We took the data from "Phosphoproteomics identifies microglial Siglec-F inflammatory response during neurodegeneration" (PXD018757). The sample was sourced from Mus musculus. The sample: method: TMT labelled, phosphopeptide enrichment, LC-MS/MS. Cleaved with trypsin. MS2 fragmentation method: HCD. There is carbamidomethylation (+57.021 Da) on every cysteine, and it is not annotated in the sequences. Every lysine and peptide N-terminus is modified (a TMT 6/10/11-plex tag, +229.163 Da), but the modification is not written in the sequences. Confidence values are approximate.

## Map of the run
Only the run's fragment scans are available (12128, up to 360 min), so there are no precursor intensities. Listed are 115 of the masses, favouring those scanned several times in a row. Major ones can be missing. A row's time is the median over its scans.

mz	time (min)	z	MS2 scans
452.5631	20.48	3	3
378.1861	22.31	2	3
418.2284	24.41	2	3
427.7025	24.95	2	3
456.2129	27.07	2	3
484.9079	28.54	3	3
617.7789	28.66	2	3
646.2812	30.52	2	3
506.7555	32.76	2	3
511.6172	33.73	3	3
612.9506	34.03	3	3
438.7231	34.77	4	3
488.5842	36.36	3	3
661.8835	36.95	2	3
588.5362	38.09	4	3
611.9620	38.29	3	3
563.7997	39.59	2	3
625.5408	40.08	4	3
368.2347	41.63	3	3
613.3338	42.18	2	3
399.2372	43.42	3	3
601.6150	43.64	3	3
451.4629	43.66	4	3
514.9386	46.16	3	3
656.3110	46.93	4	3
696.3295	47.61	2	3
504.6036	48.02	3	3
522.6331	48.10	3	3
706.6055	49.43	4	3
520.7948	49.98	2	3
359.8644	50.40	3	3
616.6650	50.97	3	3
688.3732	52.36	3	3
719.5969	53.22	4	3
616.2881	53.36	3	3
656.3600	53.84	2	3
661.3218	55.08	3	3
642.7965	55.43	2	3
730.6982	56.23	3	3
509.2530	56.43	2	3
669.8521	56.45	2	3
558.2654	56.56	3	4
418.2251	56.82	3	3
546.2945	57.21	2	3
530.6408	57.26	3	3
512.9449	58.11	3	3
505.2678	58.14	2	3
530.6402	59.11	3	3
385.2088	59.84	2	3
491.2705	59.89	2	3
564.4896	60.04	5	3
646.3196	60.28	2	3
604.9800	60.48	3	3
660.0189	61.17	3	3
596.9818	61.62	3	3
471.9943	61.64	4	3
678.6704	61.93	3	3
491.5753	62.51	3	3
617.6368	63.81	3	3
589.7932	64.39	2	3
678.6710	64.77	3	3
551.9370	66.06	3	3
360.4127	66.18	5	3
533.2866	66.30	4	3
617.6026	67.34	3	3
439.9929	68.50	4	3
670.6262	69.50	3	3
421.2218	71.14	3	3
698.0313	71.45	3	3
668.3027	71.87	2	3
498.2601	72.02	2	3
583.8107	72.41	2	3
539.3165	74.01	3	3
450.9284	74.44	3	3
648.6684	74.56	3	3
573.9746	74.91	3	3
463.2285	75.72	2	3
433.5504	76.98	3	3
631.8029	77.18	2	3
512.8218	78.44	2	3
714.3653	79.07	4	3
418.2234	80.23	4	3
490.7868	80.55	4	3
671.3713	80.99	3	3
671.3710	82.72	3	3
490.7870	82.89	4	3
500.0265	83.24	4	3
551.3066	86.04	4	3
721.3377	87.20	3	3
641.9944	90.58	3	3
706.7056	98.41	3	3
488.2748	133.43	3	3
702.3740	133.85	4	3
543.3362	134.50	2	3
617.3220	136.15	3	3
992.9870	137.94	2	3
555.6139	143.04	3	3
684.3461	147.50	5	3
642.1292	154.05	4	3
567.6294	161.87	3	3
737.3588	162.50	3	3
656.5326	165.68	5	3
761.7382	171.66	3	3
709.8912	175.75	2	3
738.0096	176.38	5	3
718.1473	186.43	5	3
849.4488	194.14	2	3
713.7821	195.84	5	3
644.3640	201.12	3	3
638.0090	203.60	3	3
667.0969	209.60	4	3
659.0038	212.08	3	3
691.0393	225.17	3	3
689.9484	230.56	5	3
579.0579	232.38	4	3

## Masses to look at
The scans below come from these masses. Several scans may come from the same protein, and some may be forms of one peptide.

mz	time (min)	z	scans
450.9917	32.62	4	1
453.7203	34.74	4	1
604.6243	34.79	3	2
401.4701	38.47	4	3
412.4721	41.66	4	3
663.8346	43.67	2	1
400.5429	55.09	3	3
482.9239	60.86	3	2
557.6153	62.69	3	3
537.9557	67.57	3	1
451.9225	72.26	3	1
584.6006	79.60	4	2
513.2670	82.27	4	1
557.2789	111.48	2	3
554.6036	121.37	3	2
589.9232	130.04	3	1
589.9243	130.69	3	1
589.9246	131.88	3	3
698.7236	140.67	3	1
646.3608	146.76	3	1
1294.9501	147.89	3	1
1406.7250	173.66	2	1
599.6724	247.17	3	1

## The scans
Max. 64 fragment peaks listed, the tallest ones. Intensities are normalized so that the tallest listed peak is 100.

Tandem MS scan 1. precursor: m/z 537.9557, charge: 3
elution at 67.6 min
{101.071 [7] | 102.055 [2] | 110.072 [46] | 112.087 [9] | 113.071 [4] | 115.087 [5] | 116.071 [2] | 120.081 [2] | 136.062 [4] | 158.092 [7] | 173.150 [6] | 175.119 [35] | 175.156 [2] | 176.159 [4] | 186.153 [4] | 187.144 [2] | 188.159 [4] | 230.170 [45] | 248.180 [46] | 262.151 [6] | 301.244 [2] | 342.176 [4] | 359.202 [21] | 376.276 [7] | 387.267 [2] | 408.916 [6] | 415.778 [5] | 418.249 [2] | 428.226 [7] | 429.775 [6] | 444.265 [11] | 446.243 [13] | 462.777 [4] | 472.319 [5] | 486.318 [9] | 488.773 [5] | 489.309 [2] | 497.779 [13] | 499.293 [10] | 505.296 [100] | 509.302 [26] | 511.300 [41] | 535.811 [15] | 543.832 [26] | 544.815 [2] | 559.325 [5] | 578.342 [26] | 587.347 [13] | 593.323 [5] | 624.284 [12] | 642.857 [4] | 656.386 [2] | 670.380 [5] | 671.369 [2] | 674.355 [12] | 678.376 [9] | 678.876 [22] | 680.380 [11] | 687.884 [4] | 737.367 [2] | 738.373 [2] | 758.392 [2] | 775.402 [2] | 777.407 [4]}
Matches:
* VDGKLDS[+79.9663]PSR | 99%
Fragment ions:
mz,ion
175.119,y1
262.151,y2
359.202,y3
444.265,b2
429.775,b4++
486.318,b5++
543.832,b6++
158.092,y1-NH3
342.176,y3-NH3
428.226,y4-H3PO4
535.811,y8-H3PO4++
593.323,y9-H3PO4++
578.342,b7-H3PO4++
670.380,b9-H3PO4++
301.244,a1
505.296,prec-H3PO4+++
112.087,imm R-NH3
230.170,cleaved tag

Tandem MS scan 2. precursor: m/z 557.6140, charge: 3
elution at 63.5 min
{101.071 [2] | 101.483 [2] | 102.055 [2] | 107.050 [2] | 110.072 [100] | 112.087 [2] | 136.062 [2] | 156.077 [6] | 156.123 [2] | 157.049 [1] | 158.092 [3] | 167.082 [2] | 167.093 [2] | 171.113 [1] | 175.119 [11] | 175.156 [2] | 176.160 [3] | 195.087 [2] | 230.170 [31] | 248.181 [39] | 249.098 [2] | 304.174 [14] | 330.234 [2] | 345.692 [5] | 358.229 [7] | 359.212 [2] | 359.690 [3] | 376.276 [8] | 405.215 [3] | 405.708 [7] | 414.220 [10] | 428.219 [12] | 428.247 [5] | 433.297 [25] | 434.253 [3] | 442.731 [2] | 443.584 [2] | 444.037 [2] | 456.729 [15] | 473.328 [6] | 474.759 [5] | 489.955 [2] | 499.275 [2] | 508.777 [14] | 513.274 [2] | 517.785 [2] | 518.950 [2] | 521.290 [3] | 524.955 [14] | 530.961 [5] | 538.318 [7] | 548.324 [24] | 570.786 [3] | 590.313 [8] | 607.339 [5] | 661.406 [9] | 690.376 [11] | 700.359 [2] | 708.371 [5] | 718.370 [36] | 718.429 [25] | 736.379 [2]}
Matches:
* QYS[+79.9663]QHGLDGK | 99%
Fragment ions:
mz,ion
376.276,y1
433.297,y2
548.324,y3
661.406,y4
718.429,y5
428.247,y6++
358.229,b1
521.290,b2
590.313,b3-H3PO4
718.370,b4-H3PO4
428.219,b5-H3PO4++
456.729,b6-H3PO4++
513.274,b7-H3PO4++
570.786,b8-H3PO4++
330.234,a1
524.955,prec-H3PO4+++
167.093,HG-CO internal
171.113,GL internal
195.087,HG internal
101.071,imm Q
110.072,imm H
230.170,cleaved tag

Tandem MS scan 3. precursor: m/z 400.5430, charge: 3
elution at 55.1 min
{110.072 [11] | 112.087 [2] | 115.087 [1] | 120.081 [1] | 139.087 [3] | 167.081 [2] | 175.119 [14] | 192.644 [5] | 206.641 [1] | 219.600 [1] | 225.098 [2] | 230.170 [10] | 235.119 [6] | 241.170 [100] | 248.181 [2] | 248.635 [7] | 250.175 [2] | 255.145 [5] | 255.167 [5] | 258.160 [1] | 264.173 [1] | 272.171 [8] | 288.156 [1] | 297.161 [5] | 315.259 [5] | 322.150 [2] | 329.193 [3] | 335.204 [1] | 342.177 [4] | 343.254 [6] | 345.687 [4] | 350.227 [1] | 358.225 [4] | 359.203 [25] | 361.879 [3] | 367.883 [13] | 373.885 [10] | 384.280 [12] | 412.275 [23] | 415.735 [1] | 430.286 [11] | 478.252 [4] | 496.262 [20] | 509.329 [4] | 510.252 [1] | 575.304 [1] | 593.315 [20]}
Matches:
* LS[+79.9663]PPHSPR | 99%
Fragment ions:
mz,ion
175.119,y1
272.171,y2
359.203,y3
496.262,y4
248.635,y4++
593.315,y5
297.161,y5++
345.687,y6++
343.254,b1
510.252,b2
255.145,y2-NH3
342.177,y3-NH3
478.252,y4-H2O
575.304,y5-H2O
288.156,y5-H2O++
412.275,b2-H3PO4
509.329,b3-H3PO4
415.735,b6-H3PO4++
315.259,a1
367.883,prec-H3PO4+++
225.098,HS internal
235.119,PH internal
322.150,PHS internal
110.072,imm H
112.087,imm R-NH3
230.170,cleaved tag

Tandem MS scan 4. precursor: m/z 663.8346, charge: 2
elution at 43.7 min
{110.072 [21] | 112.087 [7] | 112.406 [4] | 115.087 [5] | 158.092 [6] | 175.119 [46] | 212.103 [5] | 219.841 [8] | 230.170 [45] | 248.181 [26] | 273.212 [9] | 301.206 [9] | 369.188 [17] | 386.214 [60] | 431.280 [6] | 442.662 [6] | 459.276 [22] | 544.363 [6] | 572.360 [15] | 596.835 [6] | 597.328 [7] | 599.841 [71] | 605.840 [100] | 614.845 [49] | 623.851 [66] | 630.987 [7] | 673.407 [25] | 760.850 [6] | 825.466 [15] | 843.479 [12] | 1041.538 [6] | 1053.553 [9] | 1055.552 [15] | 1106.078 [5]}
Matches:
* AGTITST[+79.9663]PNR | 80%
* AGTITS[+79.9663]TPNR | 15%
Fragment ions (top candidate):
mz,ion
175.119,y1
386.214,y3
301.206,b1
459.276,b3
572.360,b4
673.407,b5
158.092,y1-NH3
369.188,y3-NH3
843.479,b7-H3PO4
273.212,a1
431.280,a3
544.363,a4
614.845,prec-H3PO4++
112.087,imm R-NH3
230.170,cleaved tag

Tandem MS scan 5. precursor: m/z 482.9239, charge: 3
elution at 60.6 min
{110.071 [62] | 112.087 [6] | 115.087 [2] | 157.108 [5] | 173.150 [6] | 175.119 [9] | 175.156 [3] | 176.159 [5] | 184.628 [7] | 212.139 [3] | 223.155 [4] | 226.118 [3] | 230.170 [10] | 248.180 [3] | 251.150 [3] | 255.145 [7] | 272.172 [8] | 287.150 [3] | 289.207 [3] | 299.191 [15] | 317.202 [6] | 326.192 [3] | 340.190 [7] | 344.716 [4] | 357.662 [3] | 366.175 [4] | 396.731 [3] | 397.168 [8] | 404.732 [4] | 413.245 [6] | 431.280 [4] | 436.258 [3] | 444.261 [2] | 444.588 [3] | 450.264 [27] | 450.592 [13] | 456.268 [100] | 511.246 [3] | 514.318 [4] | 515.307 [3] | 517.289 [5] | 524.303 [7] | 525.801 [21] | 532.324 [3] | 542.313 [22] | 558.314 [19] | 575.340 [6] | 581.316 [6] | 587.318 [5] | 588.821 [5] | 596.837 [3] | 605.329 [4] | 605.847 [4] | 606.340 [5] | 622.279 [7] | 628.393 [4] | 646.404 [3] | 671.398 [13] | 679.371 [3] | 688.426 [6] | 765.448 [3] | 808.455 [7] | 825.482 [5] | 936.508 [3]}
Matches:
* S[+79.9663]PQHLFRPR | 99%
Fragment ions:
mz,ion
175.119,y1
272.172,y2
575.340,y4
688.426,y5
344.716,y5++
825.482,y6
413.245,y6++
525.801,y8++
397.168,b1
622.279,b3
157.108,y1-H2O
255.145,y2-NH3
558.314,y4-NH3
671.398,y5-NH3
808.455,y6-NH3
404.732,y6-NH3++
936.508,y7-NH3
517.289,y8-NH3++
524.303,b3-H3PO4
450.264,prec-H3PO4+++
223.155,HL-CO internal
226.118,PQ internal
251.150,HL internal
110.071,imm H
112.087,imm R-NH3
230.170,cleaved tag

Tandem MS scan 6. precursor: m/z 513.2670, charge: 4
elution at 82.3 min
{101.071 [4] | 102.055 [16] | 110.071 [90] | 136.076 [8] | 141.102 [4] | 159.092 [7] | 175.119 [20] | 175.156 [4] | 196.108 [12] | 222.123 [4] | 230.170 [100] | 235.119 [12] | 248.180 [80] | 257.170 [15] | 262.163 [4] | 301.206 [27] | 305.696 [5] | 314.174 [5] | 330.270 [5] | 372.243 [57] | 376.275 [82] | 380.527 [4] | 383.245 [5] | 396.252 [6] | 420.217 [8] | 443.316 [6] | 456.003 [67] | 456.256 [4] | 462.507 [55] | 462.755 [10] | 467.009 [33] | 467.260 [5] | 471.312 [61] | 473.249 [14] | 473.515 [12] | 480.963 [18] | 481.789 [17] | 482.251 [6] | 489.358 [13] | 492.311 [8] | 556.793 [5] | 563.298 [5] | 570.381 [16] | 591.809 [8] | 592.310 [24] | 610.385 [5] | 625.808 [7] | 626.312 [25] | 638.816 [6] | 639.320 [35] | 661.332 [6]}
Matches:
* AAPCGS[+79.9663]ELPANSPLK | 45%
* AAPCGSELPANS[+79.9663]PLK | 45%
Fragment ions (top candidate):
mz,ion
376.275,y1
489.358,y2
301.206,b1
372.243,b2
102.055,imm E
230.170,cleaved tag

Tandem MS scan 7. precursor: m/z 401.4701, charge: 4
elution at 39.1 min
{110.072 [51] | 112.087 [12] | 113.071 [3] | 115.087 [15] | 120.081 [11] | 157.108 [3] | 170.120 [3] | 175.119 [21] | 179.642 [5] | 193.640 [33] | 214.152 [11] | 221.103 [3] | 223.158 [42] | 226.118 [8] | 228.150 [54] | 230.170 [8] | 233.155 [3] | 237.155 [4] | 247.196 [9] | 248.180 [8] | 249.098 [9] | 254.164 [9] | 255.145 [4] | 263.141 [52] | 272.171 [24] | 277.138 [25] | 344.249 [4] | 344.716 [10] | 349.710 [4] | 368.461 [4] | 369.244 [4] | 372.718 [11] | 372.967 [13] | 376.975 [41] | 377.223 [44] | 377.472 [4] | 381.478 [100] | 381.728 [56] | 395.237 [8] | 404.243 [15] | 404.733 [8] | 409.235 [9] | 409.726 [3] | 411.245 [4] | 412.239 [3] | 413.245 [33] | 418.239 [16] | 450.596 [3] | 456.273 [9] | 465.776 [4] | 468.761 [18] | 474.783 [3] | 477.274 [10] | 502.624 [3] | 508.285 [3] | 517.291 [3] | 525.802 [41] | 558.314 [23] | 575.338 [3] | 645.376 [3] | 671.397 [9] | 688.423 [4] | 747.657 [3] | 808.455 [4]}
Against scan 5, this peptide measures about 156.10 Da heavier. Recurring here: that scan's y1, y2, y4, y5, y5++, y6++ and y8++.
Matches:
* RS[+79.9663]PQHLFRPR | 99%
Fragment ions:
mz,ion
175.119,y1
272.171,y2
575.338,y4
688.423,y5
344.716,y5++
413.245,y6++
477.274,y7++
525.802,y8++
193.640,b1++
277.138,b2++
157.108,y1-H2O
255.145,y2-NH3
411.245,y3-NH3
558.314,y4-NH3
671.397,y5-NH3
808.455,y6-NH3
404.733,y6-NH3++
468.761,y7-NH3++
517.291,y8-NH3++
228.150,b2-H3PO4++
409.235,b5-H3PO4++
465.776,b6-H3PO4++
376.975,prec-H3PO4++++
226.118,PQ internal
110.072,imm H
112.087,imm R-NH3
120.081,imm F
230.170,cleaved tag
377.223,prec-H3PO4++++ isotope
377.472,prec-H3PO4++++ 2nd isotope

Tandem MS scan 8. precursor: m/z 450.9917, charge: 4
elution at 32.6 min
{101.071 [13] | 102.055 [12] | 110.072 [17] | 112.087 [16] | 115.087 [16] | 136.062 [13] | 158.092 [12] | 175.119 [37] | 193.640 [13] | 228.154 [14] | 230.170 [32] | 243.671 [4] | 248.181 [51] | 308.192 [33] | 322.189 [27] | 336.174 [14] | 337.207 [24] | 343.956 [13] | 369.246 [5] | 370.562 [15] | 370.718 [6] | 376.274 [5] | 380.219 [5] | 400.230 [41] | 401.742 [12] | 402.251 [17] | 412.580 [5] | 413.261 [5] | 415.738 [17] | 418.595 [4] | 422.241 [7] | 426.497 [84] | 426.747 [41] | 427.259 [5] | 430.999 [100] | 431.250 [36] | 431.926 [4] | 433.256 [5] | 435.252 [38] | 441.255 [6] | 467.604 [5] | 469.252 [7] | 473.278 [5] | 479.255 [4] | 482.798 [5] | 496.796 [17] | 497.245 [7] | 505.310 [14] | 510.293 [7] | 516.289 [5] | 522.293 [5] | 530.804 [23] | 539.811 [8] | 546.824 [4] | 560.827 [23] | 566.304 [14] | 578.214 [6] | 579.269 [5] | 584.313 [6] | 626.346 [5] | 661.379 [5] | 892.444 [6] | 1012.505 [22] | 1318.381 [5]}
Matches:
* RQEPLRQPS[+79.9663]PQR | 99%
Fragment ions:
mz,ion
175.119,y1
400.230,y3
193.640,b1++
322.189,b3++
370.718,b4++
427.259,b5++
505.310,b6++
337.207,b6+++
158.092,y1-NH3
469.252,y4-H3PO4
566.304,y5-H3PO4
530.804,y9-H3PO4++
626.346,b3-NH3
496.796,b6-NH3++
560.827,b7-NH3++
426.497,prec-H3PO4++++
101.071,imm Q
102.055,imm E
112.087,imm R-NH3
230.170,cleaved tag
426.747,prec-H3PO4++++ isotope

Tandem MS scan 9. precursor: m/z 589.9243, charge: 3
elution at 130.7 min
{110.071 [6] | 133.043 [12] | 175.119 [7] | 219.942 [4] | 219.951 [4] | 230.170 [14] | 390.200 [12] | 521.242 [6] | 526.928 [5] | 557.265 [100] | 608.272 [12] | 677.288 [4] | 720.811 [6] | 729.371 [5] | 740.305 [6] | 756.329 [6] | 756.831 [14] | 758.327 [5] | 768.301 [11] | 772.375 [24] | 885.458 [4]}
Matches:
* CMSCLPYRES[+79.9663]R | 75%
* CMSCLPY[+79.9663]RESR | 25%
Fragment ions (top candidate):
mz,ion
175.119,y1
390.200,b1
521.242,b2
608.272,b3
768.301,b4
740.305,a4
557.265,prec-H3PO4+++
133.043,imm C(cam)
230.170,cleaved tag

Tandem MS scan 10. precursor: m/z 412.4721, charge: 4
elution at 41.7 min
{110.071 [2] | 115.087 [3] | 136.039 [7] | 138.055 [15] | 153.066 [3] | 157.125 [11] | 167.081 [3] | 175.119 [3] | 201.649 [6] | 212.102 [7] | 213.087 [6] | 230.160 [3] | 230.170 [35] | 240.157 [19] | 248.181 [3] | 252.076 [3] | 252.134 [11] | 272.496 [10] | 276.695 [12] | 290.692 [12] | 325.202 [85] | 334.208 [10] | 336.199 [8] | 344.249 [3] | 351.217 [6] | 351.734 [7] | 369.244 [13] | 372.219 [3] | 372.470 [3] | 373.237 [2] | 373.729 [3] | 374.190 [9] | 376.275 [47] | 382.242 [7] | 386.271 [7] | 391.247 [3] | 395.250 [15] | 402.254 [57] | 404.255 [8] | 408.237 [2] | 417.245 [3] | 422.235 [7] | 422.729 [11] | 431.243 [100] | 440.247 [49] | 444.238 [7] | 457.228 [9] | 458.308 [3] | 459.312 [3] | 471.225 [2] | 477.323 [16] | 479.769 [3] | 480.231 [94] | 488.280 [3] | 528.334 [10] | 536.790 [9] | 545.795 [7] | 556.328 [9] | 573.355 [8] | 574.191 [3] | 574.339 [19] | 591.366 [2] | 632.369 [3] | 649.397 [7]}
Matches:
* RPPS[+79.9663]PDPNTK | 99%
Fragment ions:
mz,ion
376.275,y1
477.323,y2
591.366,y3
386.271,b1
290.692,b3++
374.190,b4++
480.231,b6++
459.312,y2-H2O
230.160,y2-H2O++
573.355,y3-H2O
574.339,y3-NH3
336.199,y4-NH3++
649.397,b4-H3PO4
325.202,b4-H3PO4++
373.729,b5-H3PO4++
431.243,b6-H3PO4++
471.225,b6-H2O++
479.769,b7-H3PO4++
536.790,b8-H3PO4++
212.102,PN internal
213.087,PD internal
574.191,PPS[+79.9663]PD internal
230.170,cleaved tag

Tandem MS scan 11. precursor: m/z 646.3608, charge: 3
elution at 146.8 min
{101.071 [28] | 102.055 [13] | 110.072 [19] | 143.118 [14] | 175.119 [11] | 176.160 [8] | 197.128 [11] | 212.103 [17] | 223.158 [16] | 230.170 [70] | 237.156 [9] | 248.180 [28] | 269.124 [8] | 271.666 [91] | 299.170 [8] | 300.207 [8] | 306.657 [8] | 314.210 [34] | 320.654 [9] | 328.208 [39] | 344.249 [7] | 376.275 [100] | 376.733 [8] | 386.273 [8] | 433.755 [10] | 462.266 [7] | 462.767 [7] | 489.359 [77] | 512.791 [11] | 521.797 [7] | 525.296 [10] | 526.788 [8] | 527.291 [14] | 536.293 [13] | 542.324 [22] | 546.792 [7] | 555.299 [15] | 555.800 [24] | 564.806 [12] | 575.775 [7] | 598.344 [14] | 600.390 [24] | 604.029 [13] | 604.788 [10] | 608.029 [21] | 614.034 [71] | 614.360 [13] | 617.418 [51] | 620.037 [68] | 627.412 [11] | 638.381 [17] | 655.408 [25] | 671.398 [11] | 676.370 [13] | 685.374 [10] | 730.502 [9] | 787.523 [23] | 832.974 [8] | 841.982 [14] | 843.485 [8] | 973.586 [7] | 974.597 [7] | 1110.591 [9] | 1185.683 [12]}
Matches:
* RSS[+79.9663]LPNGEGLQLK | 95%
* RS[+79.9663]SLPNGEGLQLK | 5%
Fragment ions (top candidate):
mz,ion
376.275,y1
489.359,y2
617.418,y3
730.502,y4
787.523,y5
973.586,y7
386.273,b1
237.156,b2++
320.654,b3++
575.775,b8++
600.390,y3-NH3
542.324,b3-H3PO4
271.666,b3-H3PO4++
655.408,b4-H3PO4
328.208,b4-H3PO4++
376.733,b5-H3PO4++
433.755,b6-H3PO4++
462.266,b7-H3PO4++
526.788,b8-H3PO4++
555.299,b9-H3PO4++
212.103,PN internal
269.124,PNG internal
299.170,GLQ internal
101.071,imm Q
102.055,imm E
230.170,cleaved tag
462.767,b7-H3PO4++ isotope
974.597,y7 isotope

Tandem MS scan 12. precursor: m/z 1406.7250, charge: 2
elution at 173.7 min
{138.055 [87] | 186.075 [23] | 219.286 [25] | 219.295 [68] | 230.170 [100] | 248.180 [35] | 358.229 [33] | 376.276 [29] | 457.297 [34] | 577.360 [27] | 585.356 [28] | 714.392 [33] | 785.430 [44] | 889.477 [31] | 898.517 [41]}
Matches: no confident match

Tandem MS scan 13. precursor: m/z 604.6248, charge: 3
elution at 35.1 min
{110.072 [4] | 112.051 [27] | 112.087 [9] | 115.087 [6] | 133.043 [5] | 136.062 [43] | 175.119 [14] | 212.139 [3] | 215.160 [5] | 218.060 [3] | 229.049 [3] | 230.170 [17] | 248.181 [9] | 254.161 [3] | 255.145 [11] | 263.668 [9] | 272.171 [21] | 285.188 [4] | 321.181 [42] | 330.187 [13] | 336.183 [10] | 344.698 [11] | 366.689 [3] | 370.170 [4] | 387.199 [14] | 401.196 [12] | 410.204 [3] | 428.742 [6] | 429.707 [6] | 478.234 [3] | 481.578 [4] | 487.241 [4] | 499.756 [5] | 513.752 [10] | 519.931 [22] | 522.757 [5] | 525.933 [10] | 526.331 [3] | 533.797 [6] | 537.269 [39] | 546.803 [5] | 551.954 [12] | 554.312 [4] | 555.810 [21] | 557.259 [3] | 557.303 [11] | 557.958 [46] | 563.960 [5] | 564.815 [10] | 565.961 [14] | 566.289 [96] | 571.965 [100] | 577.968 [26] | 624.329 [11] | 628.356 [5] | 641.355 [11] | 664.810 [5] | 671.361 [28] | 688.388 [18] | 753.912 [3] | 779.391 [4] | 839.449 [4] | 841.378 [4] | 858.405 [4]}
Matches:
* RAS[+79.9663]DCGPAPYRPR | 99%
Fragment ions:
mz,ion
175.119,y1
272.171,y2
688.388,y5
344.698,y5++
428.742,y7++
537.269,y9++
370.170,b4++
254.161,y2-H2O
255.145,y2-NH3
671.361,y5-NH3
336.183,y5-NH3++
839.449,y7-NH3
664.810,y12-H3PO4++
526.331,b3-H3PO4
263.668,b3-H3PO4++
641.355,b4-H3PO4
321.181,b4-H3PO4++
401.196,b5-H3PO4++
858.405,b6-H3PO4
429.707,b6-H3PO4++
478.234,b7-H3PO4++
513.752,b8-H3PO4++
571.965,prec-H3PO4+++
218.060,CG internal
112.087,imm R-NH3
133.043,imm C(cam)
230.170,cleaved tag

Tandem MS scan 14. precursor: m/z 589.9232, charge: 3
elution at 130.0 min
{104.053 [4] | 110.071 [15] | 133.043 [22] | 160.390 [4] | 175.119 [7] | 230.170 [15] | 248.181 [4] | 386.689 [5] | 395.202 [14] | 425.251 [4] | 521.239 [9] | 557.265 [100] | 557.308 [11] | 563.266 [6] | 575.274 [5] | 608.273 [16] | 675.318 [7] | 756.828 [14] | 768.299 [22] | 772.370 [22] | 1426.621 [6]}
Matches:
* CMSCLPYRES[+79.9663]R | 98%
Fragment ions:
mz,ion
175.119,y1
521.239,b2
608.273,b3
768.299,b4
1426.621,b9
395.202,y6-H3PO4++
575.274,y9-H3PO4++
557.265,prec-H3PO4+++
104.053,imm M
133.043,imm C(cam)
230.170,cleaved tag

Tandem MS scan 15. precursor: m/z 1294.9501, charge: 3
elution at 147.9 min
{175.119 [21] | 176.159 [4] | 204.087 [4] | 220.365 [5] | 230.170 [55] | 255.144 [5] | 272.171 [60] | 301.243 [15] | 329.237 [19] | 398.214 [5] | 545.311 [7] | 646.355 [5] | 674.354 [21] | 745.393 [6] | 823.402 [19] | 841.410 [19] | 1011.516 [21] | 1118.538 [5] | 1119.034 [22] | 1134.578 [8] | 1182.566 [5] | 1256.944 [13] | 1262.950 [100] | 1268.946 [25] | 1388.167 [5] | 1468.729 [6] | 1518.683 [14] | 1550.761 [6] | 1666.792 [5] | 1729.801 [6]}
Matches:
* VSEEAESQQWDTSKGDQVSQNGLPAEQGS[+79.9663]PR | 65%
* VSEEAESQQWDTSKGDQVS[+79.9663]QNGLPAEQGSPR | 20%
Fragment ions (top candidate):
mz,ion
175.119,y1
272.171,y2
329.237,b1
545.311,b3
674.354,b4
745.393,b5
1518.683,b11
1118.538,b16++
1182.566,b17++
255.144,y2-NH3
398.214,y4-H3PO4
823.402,y8-H3PO4
1388.167,b21-NH3++
301.243,a1
646.355,a4
230.170,cleaved tag

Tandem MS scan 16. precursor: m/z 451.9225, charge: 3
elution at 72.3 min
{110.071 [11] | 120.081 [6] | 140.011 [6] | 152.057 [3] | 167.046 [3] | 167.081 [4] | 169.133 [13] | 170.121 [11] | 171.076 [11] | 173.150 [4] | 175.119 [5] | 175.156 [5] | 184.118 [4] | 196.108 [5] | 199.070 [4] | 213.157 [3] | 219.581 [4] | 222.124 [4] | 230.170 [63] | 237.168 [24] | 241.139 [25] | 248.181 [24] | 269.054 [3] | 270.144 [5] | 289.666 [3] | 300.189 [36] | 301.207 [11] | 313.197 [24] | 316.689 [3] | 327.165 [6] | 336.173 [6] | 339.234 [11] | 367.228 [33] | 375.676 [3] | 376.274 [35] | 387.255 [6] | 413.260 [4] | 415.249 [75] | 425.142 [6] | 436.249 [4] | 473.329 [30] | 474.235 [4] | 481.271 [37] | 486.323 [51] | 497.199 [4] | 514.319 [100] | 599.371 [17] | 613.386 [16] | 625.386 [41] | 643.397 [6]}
Matches:
* ANVVTS[+79.9663]PK | 80%
* ANVVT[+79.9663]SPK | 20%
Fragment ions (top candidate):
mz,ion
376.274,y1
473.329,y2
237.168,y2++
301.207,b1
415.249,b2
514.319,b3
613.386,b4
643.397,y4-H3PO4
387.255,a2
486.323,a3
269.054,TS[+79.9663] internal
300.189,VVT internal
230.170,cleaved tag

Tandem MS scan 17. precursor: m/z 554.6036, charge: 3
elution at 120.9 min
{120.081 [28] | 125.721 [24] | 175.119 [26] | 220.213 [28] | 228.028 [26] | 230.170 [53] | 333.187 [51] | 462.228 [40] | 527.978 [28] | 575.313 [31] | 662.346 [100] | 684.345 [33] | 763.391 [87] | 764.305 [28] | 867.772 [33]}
Matches:
* TASGS[+79.9663]SVTSLEGTR | 25%
* TAS[+79.9663]GSSVTSLEGTR | 20%
* TASGSS[+79.9663]VTSLEGTR | 20%
* T[+79.9663]ASGSSVTSLEGTR | 20%
Fragment ions (top candidate):
mz,ion
175.119,y1
333.187,y3
462.228,y4
575.313,y5
662.346,y6
763.391,y7
230.170,cleaved tag

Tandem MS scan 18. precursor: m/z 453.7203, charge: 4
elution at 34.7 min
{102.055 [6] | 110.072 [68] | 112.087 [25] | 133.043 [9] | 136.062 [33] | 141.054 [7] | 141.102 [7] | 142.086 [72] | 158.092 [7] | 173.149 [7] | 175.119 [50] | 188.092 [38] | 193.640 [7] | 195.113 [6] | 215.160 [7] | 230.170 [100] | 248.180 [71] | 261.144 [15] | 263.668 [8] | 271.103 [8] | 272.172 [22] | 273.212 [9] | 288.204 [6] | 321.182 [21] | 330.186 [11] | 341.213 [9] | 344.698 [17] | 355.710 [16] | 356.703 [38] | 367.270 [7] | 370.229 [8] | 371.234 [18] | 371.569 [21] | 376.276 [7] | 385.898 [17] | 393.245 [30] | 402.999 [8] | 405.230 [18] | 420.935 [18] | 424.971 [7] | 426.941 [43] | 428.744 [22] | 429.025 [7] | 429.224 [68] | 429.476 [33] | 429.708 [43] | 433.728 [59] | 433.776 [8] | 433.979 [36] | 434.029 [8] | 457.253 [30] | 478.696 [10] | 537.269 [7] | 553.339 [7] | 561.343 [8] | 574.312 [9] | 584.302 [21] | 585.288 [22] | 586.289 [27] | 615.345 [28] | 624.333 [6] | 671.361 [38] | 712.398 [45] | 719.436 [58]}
The same neutral mass as scan 13, in a different charge state and at about the same time. Recurring here: scan 13's y1, y2, y5++, y7++ and y9++.
Matches:
* RAS[+79.9663]DCGPAPYRPR | 99%
Fragment ions:
mz,ion
175.119,y1
272.172,y2
344.698,y5++
428.744,y7++
457.253,y8++
537.269,y9++
193.640,b1++
478.696,b6++
158.092,y1-NH3
574.312,y4-NH3
671.361,y5-NH3
263.668,b3-H3PO4++
321.182,b4-H3PO4++
429.708,b6-H3PO4++
429.224,prec-H3PO4++++
112.087,imm R-NH3
133.043,imm C(cam)
230.170,cleaved tag
429.476,prec-H3PO4++++ isotope

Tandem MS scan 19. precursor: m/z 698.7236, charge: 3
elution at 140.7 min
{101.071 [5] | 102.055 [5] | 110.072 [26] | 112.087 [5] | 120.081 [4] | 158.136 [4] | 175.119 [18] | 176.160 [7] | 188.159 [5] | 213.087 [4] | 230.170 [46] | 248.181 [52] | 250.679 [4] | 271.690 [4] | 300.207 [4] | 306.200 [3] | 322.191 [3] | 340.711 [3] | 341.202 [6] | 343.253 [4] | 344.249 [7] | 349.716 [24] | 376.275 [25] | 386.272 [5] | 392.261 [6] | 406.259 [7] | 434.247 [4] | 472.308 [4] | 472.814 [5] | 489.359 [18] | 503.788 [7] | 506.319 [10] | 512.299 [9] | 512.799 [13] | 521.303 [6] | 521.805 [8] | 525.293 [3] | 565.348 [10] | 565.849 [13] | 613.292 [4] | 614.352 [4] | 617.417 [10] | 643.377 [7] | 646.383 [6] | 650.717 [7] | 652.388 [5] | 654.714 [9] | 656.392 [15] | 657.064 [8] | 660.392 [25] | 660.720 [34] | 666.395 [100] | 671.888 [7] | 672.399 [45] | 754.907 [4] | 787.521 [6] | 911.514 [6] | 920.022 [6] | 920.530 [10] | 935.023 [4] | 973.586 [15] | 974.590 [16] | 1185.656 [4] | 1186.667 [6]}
Against scan 11, the neutral mass is about 157.09 Da heavier. Recurring here: that scan's b1, y1, y2, y3, y5 and y7.
Matches:
* RRS[+79.9663]SLPN[+0.9840]GEGLQLK | 90%
Fragment ions:
mz,ion
376.275,y1
489.359,y2
617.417,y3
787.521,y5
973.586,y7
1185.656,y9
386.272,b1
271.690,b2++
306.200,b3-H3PO4++
349.716,b4-H3PO4++
406.259,b5-H3PO4++
512.299,b7-H3PO4++
101.071,imm Q
102.055,imm E
112.087,imm R-NH3
230.170,cleaved tag
974.590,y7 isotope

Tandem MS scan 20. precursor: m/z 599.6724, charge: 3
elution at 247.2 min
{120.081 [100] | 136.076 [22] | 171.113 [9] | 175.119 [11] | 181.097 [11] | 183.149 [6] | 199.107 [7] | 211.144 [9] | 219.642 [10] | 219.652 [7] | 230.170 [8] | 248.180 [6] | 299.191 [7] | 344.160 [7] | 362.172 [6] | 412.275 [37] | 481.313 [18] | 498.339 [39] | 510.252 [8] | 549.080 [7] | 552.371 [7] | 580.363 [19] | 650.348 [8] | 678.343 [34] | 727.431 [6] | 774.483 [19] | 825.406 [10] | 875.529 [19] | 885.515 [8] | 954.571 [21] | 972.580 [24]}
Matches:
* S[+79.9663]LPAFPTYLPLIR | 90%
Fragment ions:
mz,ion
175.119,y1
498.339,y4
774.483,y6
875.529,y7
972.580,y8
510.252,b2
678.343,b4
825.406,b5
481.313,y4-NH3
954.571,y8-H2O
412.275,b2-H3PO4
580.363,b4-H3PO4
727.431,b5-H3PO4
650.348,a4
171.113,PT-CO internal
181.097,PT-H2O internal
183.149,LP-CO internal
199.107,PT internal
211.144,LP internal
344.160,PTY-H2O internal
362.172,PTY internal
120.081,imm F
136.076,imm Y
230.170,cleaved tag

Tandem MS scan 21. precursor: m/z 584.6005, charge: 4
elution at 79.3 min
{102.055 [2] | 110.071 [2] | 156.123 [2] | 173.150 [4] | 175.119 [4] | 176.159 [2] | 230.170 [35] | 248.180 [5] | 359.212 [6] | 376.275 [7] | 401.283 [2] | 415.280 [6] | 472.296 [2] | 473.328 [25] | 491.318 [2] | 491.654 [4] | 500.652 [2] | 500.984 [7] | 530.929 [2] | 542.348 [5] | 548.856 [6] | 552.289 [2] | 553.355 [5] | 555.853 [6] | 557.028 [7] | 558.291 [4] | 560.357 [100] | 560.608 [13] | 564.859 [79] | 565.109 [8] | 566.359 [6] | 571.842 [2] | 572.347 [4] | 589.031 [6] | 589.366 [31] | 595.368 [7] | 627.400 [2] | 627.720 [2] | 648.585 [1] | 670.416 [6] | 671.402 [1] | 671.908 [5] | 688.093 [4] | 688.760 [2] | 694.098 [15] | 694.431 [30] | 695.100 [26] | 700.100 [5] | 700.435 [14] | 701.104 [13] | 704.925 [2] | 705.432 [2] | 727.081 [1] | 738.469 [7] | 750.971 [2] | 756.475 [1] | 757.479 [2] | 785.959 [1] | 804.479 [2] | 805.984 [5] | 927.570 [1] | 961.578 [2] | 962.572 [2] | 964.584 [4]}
Matches:
* EIKPS[+79.9663]EKPVSPK | 60%
* EIKPSEKPVS[+79.9663]PK | 40%
Fragment ions (top candidate):
mz,ion
376.275,y1
473.328,y2
560.357,y3
756.475,y5
359.212,b1
472.296,b2
415.280,b3++
542.348,y3-H2O
738.469,y5-H2O
548.856,y6-NH3++
704.925,y9-H3PO4++
102.055,imm E
230.170,cleaved tag
705.432,y9-H3PO4++ isotope

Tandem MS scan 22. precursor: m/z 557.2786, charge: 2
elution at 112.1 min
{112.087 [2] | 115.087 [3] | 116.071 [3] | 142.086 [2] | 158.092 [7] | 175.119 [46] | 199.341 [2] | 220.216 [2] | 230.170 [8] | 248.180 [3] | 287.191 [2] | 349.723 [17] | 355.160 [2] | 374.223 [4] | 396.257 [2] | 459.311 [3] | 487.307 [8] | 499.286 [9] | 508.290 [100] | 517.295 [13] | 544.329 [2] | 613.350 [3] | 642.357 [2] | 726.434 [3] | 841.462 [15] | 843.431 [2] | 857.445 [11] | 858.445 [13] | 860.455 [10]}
Matches:
* GSLGS[+79.9663]LDR | 99%
Fragment ions:
mz,ion
175.119,y1
287.191,b1
374.223,b2
487.307,b3
544.329,b4
158.092,y1-NH3
642.357,y6-H3PO4
613.350,b5-H3PO4
726.434,b6-H3PO4
841.462,b7-H3PO4
459.311,a3
508.290,prec-H3PO4++
112.087,imm R-NH3
230.170,cleaved tag

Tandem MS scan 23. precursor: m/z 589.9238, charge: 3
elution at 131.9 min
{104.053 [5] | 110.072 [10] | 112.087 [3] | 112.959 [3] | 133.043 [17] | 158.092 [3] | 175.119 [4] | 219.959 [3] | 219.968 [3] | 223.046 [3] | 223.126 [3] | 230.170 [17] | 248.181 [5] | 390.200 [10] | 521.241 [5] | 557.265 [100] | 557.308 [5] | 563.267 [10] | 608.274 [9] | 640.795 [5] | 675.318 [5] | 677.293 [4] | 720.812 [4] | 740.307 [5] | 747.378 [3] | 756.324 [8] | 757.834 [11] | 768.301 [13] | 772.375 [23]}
The same precursor as scan 14, but 2 min later. The peaks in common include that scan's b2, b3, b4 and y1.
Matches:
* CMSCLPYRES[+79.9663]R | 95%
Fragment ions:
mz,ion
175.119,y1
390.200,b1
521.241,b2
608.274,b3
768.301,b4
158.092,y1-NH3
640.795,b8-NH3++
740.307,a4
557.265,prec-H3PO4+++
104.053,imm M
112.087,imm R-NH3
133.043,imm C(cam)
230.170,cleaved tag

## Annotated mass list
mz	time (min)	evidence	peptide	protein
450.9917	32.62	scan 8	RQEPLRQPS[+79.9663]PQR	Nlgn3
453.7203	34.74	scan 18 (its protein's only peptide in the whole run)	RAS[+79.9663]DCGPAPYRPR	Sh2d5 (rests on one peptide)
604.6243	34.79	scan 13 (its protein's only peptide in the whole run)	RAS[+79.9663]DCGPAPYRPR	Sh2d5 (rests on one peptide)
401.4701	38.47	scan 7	RS[+79.9663]PQHLFRPR	Adcy2
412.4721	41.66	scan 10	RPPS[+79.9663]PDPNTK	Sptbn1
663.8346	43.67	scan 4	AGTITST[+79.9663]PNR (site uncertain)	Ppm1h
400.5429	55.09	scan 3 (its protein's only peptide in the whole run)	LS[+79.9663]PPHSPR	Arhgef2 (rests on one peptide)
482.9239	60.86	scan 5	S[+79.9663]PQHLFRPR	Adcy2
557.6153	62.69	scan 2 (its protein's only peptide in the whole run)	QYS[+79.9663]QHGLDGK	Exoc7 (rests on one peptide)
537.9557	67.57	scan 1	VDGKLDS[+79.9663]PSR	C2cd2l
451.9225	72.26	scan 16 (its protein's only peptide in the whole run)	ANVVTS[+79.9663]PK (site uncertain)	Camk2d (or a close relative) (rests on one peptide)
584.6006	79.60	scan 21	EIKPS[+79.9663]EKPVSPK (site uncertain)	Arhgef7
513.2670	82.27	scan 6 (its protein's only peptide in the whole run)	AAPCGS[+79.9663]ELPANSPLK (site uncertain)	Msantd2 (rests on one peptide)
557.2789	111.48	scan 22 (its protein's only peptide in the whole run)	GSLGS[+79.9663]LDR	Arvcf (rests on one peptide)
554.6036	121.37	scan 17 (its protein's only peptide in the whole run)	TASGS[+79.9663]SVTSLEGTR (site uncertain)	Ndrg1 (rests on one peptide)
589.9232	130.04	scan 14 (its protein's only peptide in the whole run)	CMSCLPYRES[+79.9663]R	Ptprz1 (rests on one peptide)
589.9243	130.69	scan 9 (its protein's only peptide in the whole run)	CMSCLPYRES[+79.9663]R (site uncertain)	Ptprz1 (rests on one peptide)
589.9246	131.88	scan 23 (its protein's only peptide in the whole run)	CMSCLPYRES[+79.9663]R	Ptprz1 (rests on one peptide)
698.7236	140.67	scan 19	RRS[+79.9663]SLPN[+0.9840]GEGLQLK	Ppm1h
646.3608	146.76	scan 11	RSS[+79.9663]LPNGEGLQLK (site uncertain)	Ppm1h
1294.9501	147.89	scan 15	VSEEAESQQWDTSKGDQVSQNGLPAEQGS[+79.9663]PR (site uncertain)	Sptbn1
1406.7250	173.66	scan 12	no label	-
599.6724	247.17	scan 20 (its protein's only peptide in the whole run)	S[+79.9663]LPAFPTYLPLIR	Lyst (rests on one peptide)

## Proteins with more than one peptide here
- Scans 4, 11 and 19: 3 peptides of Protein phosphatase 1H (Ppm1h, Q3UYC0). These scans cover residues 107-116 and 120-133 of its 513 residues.
- Scans 5 and 7: 2 peptides of Adenylate cyclase type 2 (Adcy2, Q80TL1). These scans cover residues 470-479 of its 1090 residues.
- Scans 10 and 15: 2 peptides of Spectrin beta chain, non-erythrocytic 1 (Sptbn1, Q62261). These scans cover residues 2099-2139 of its 2363 residues.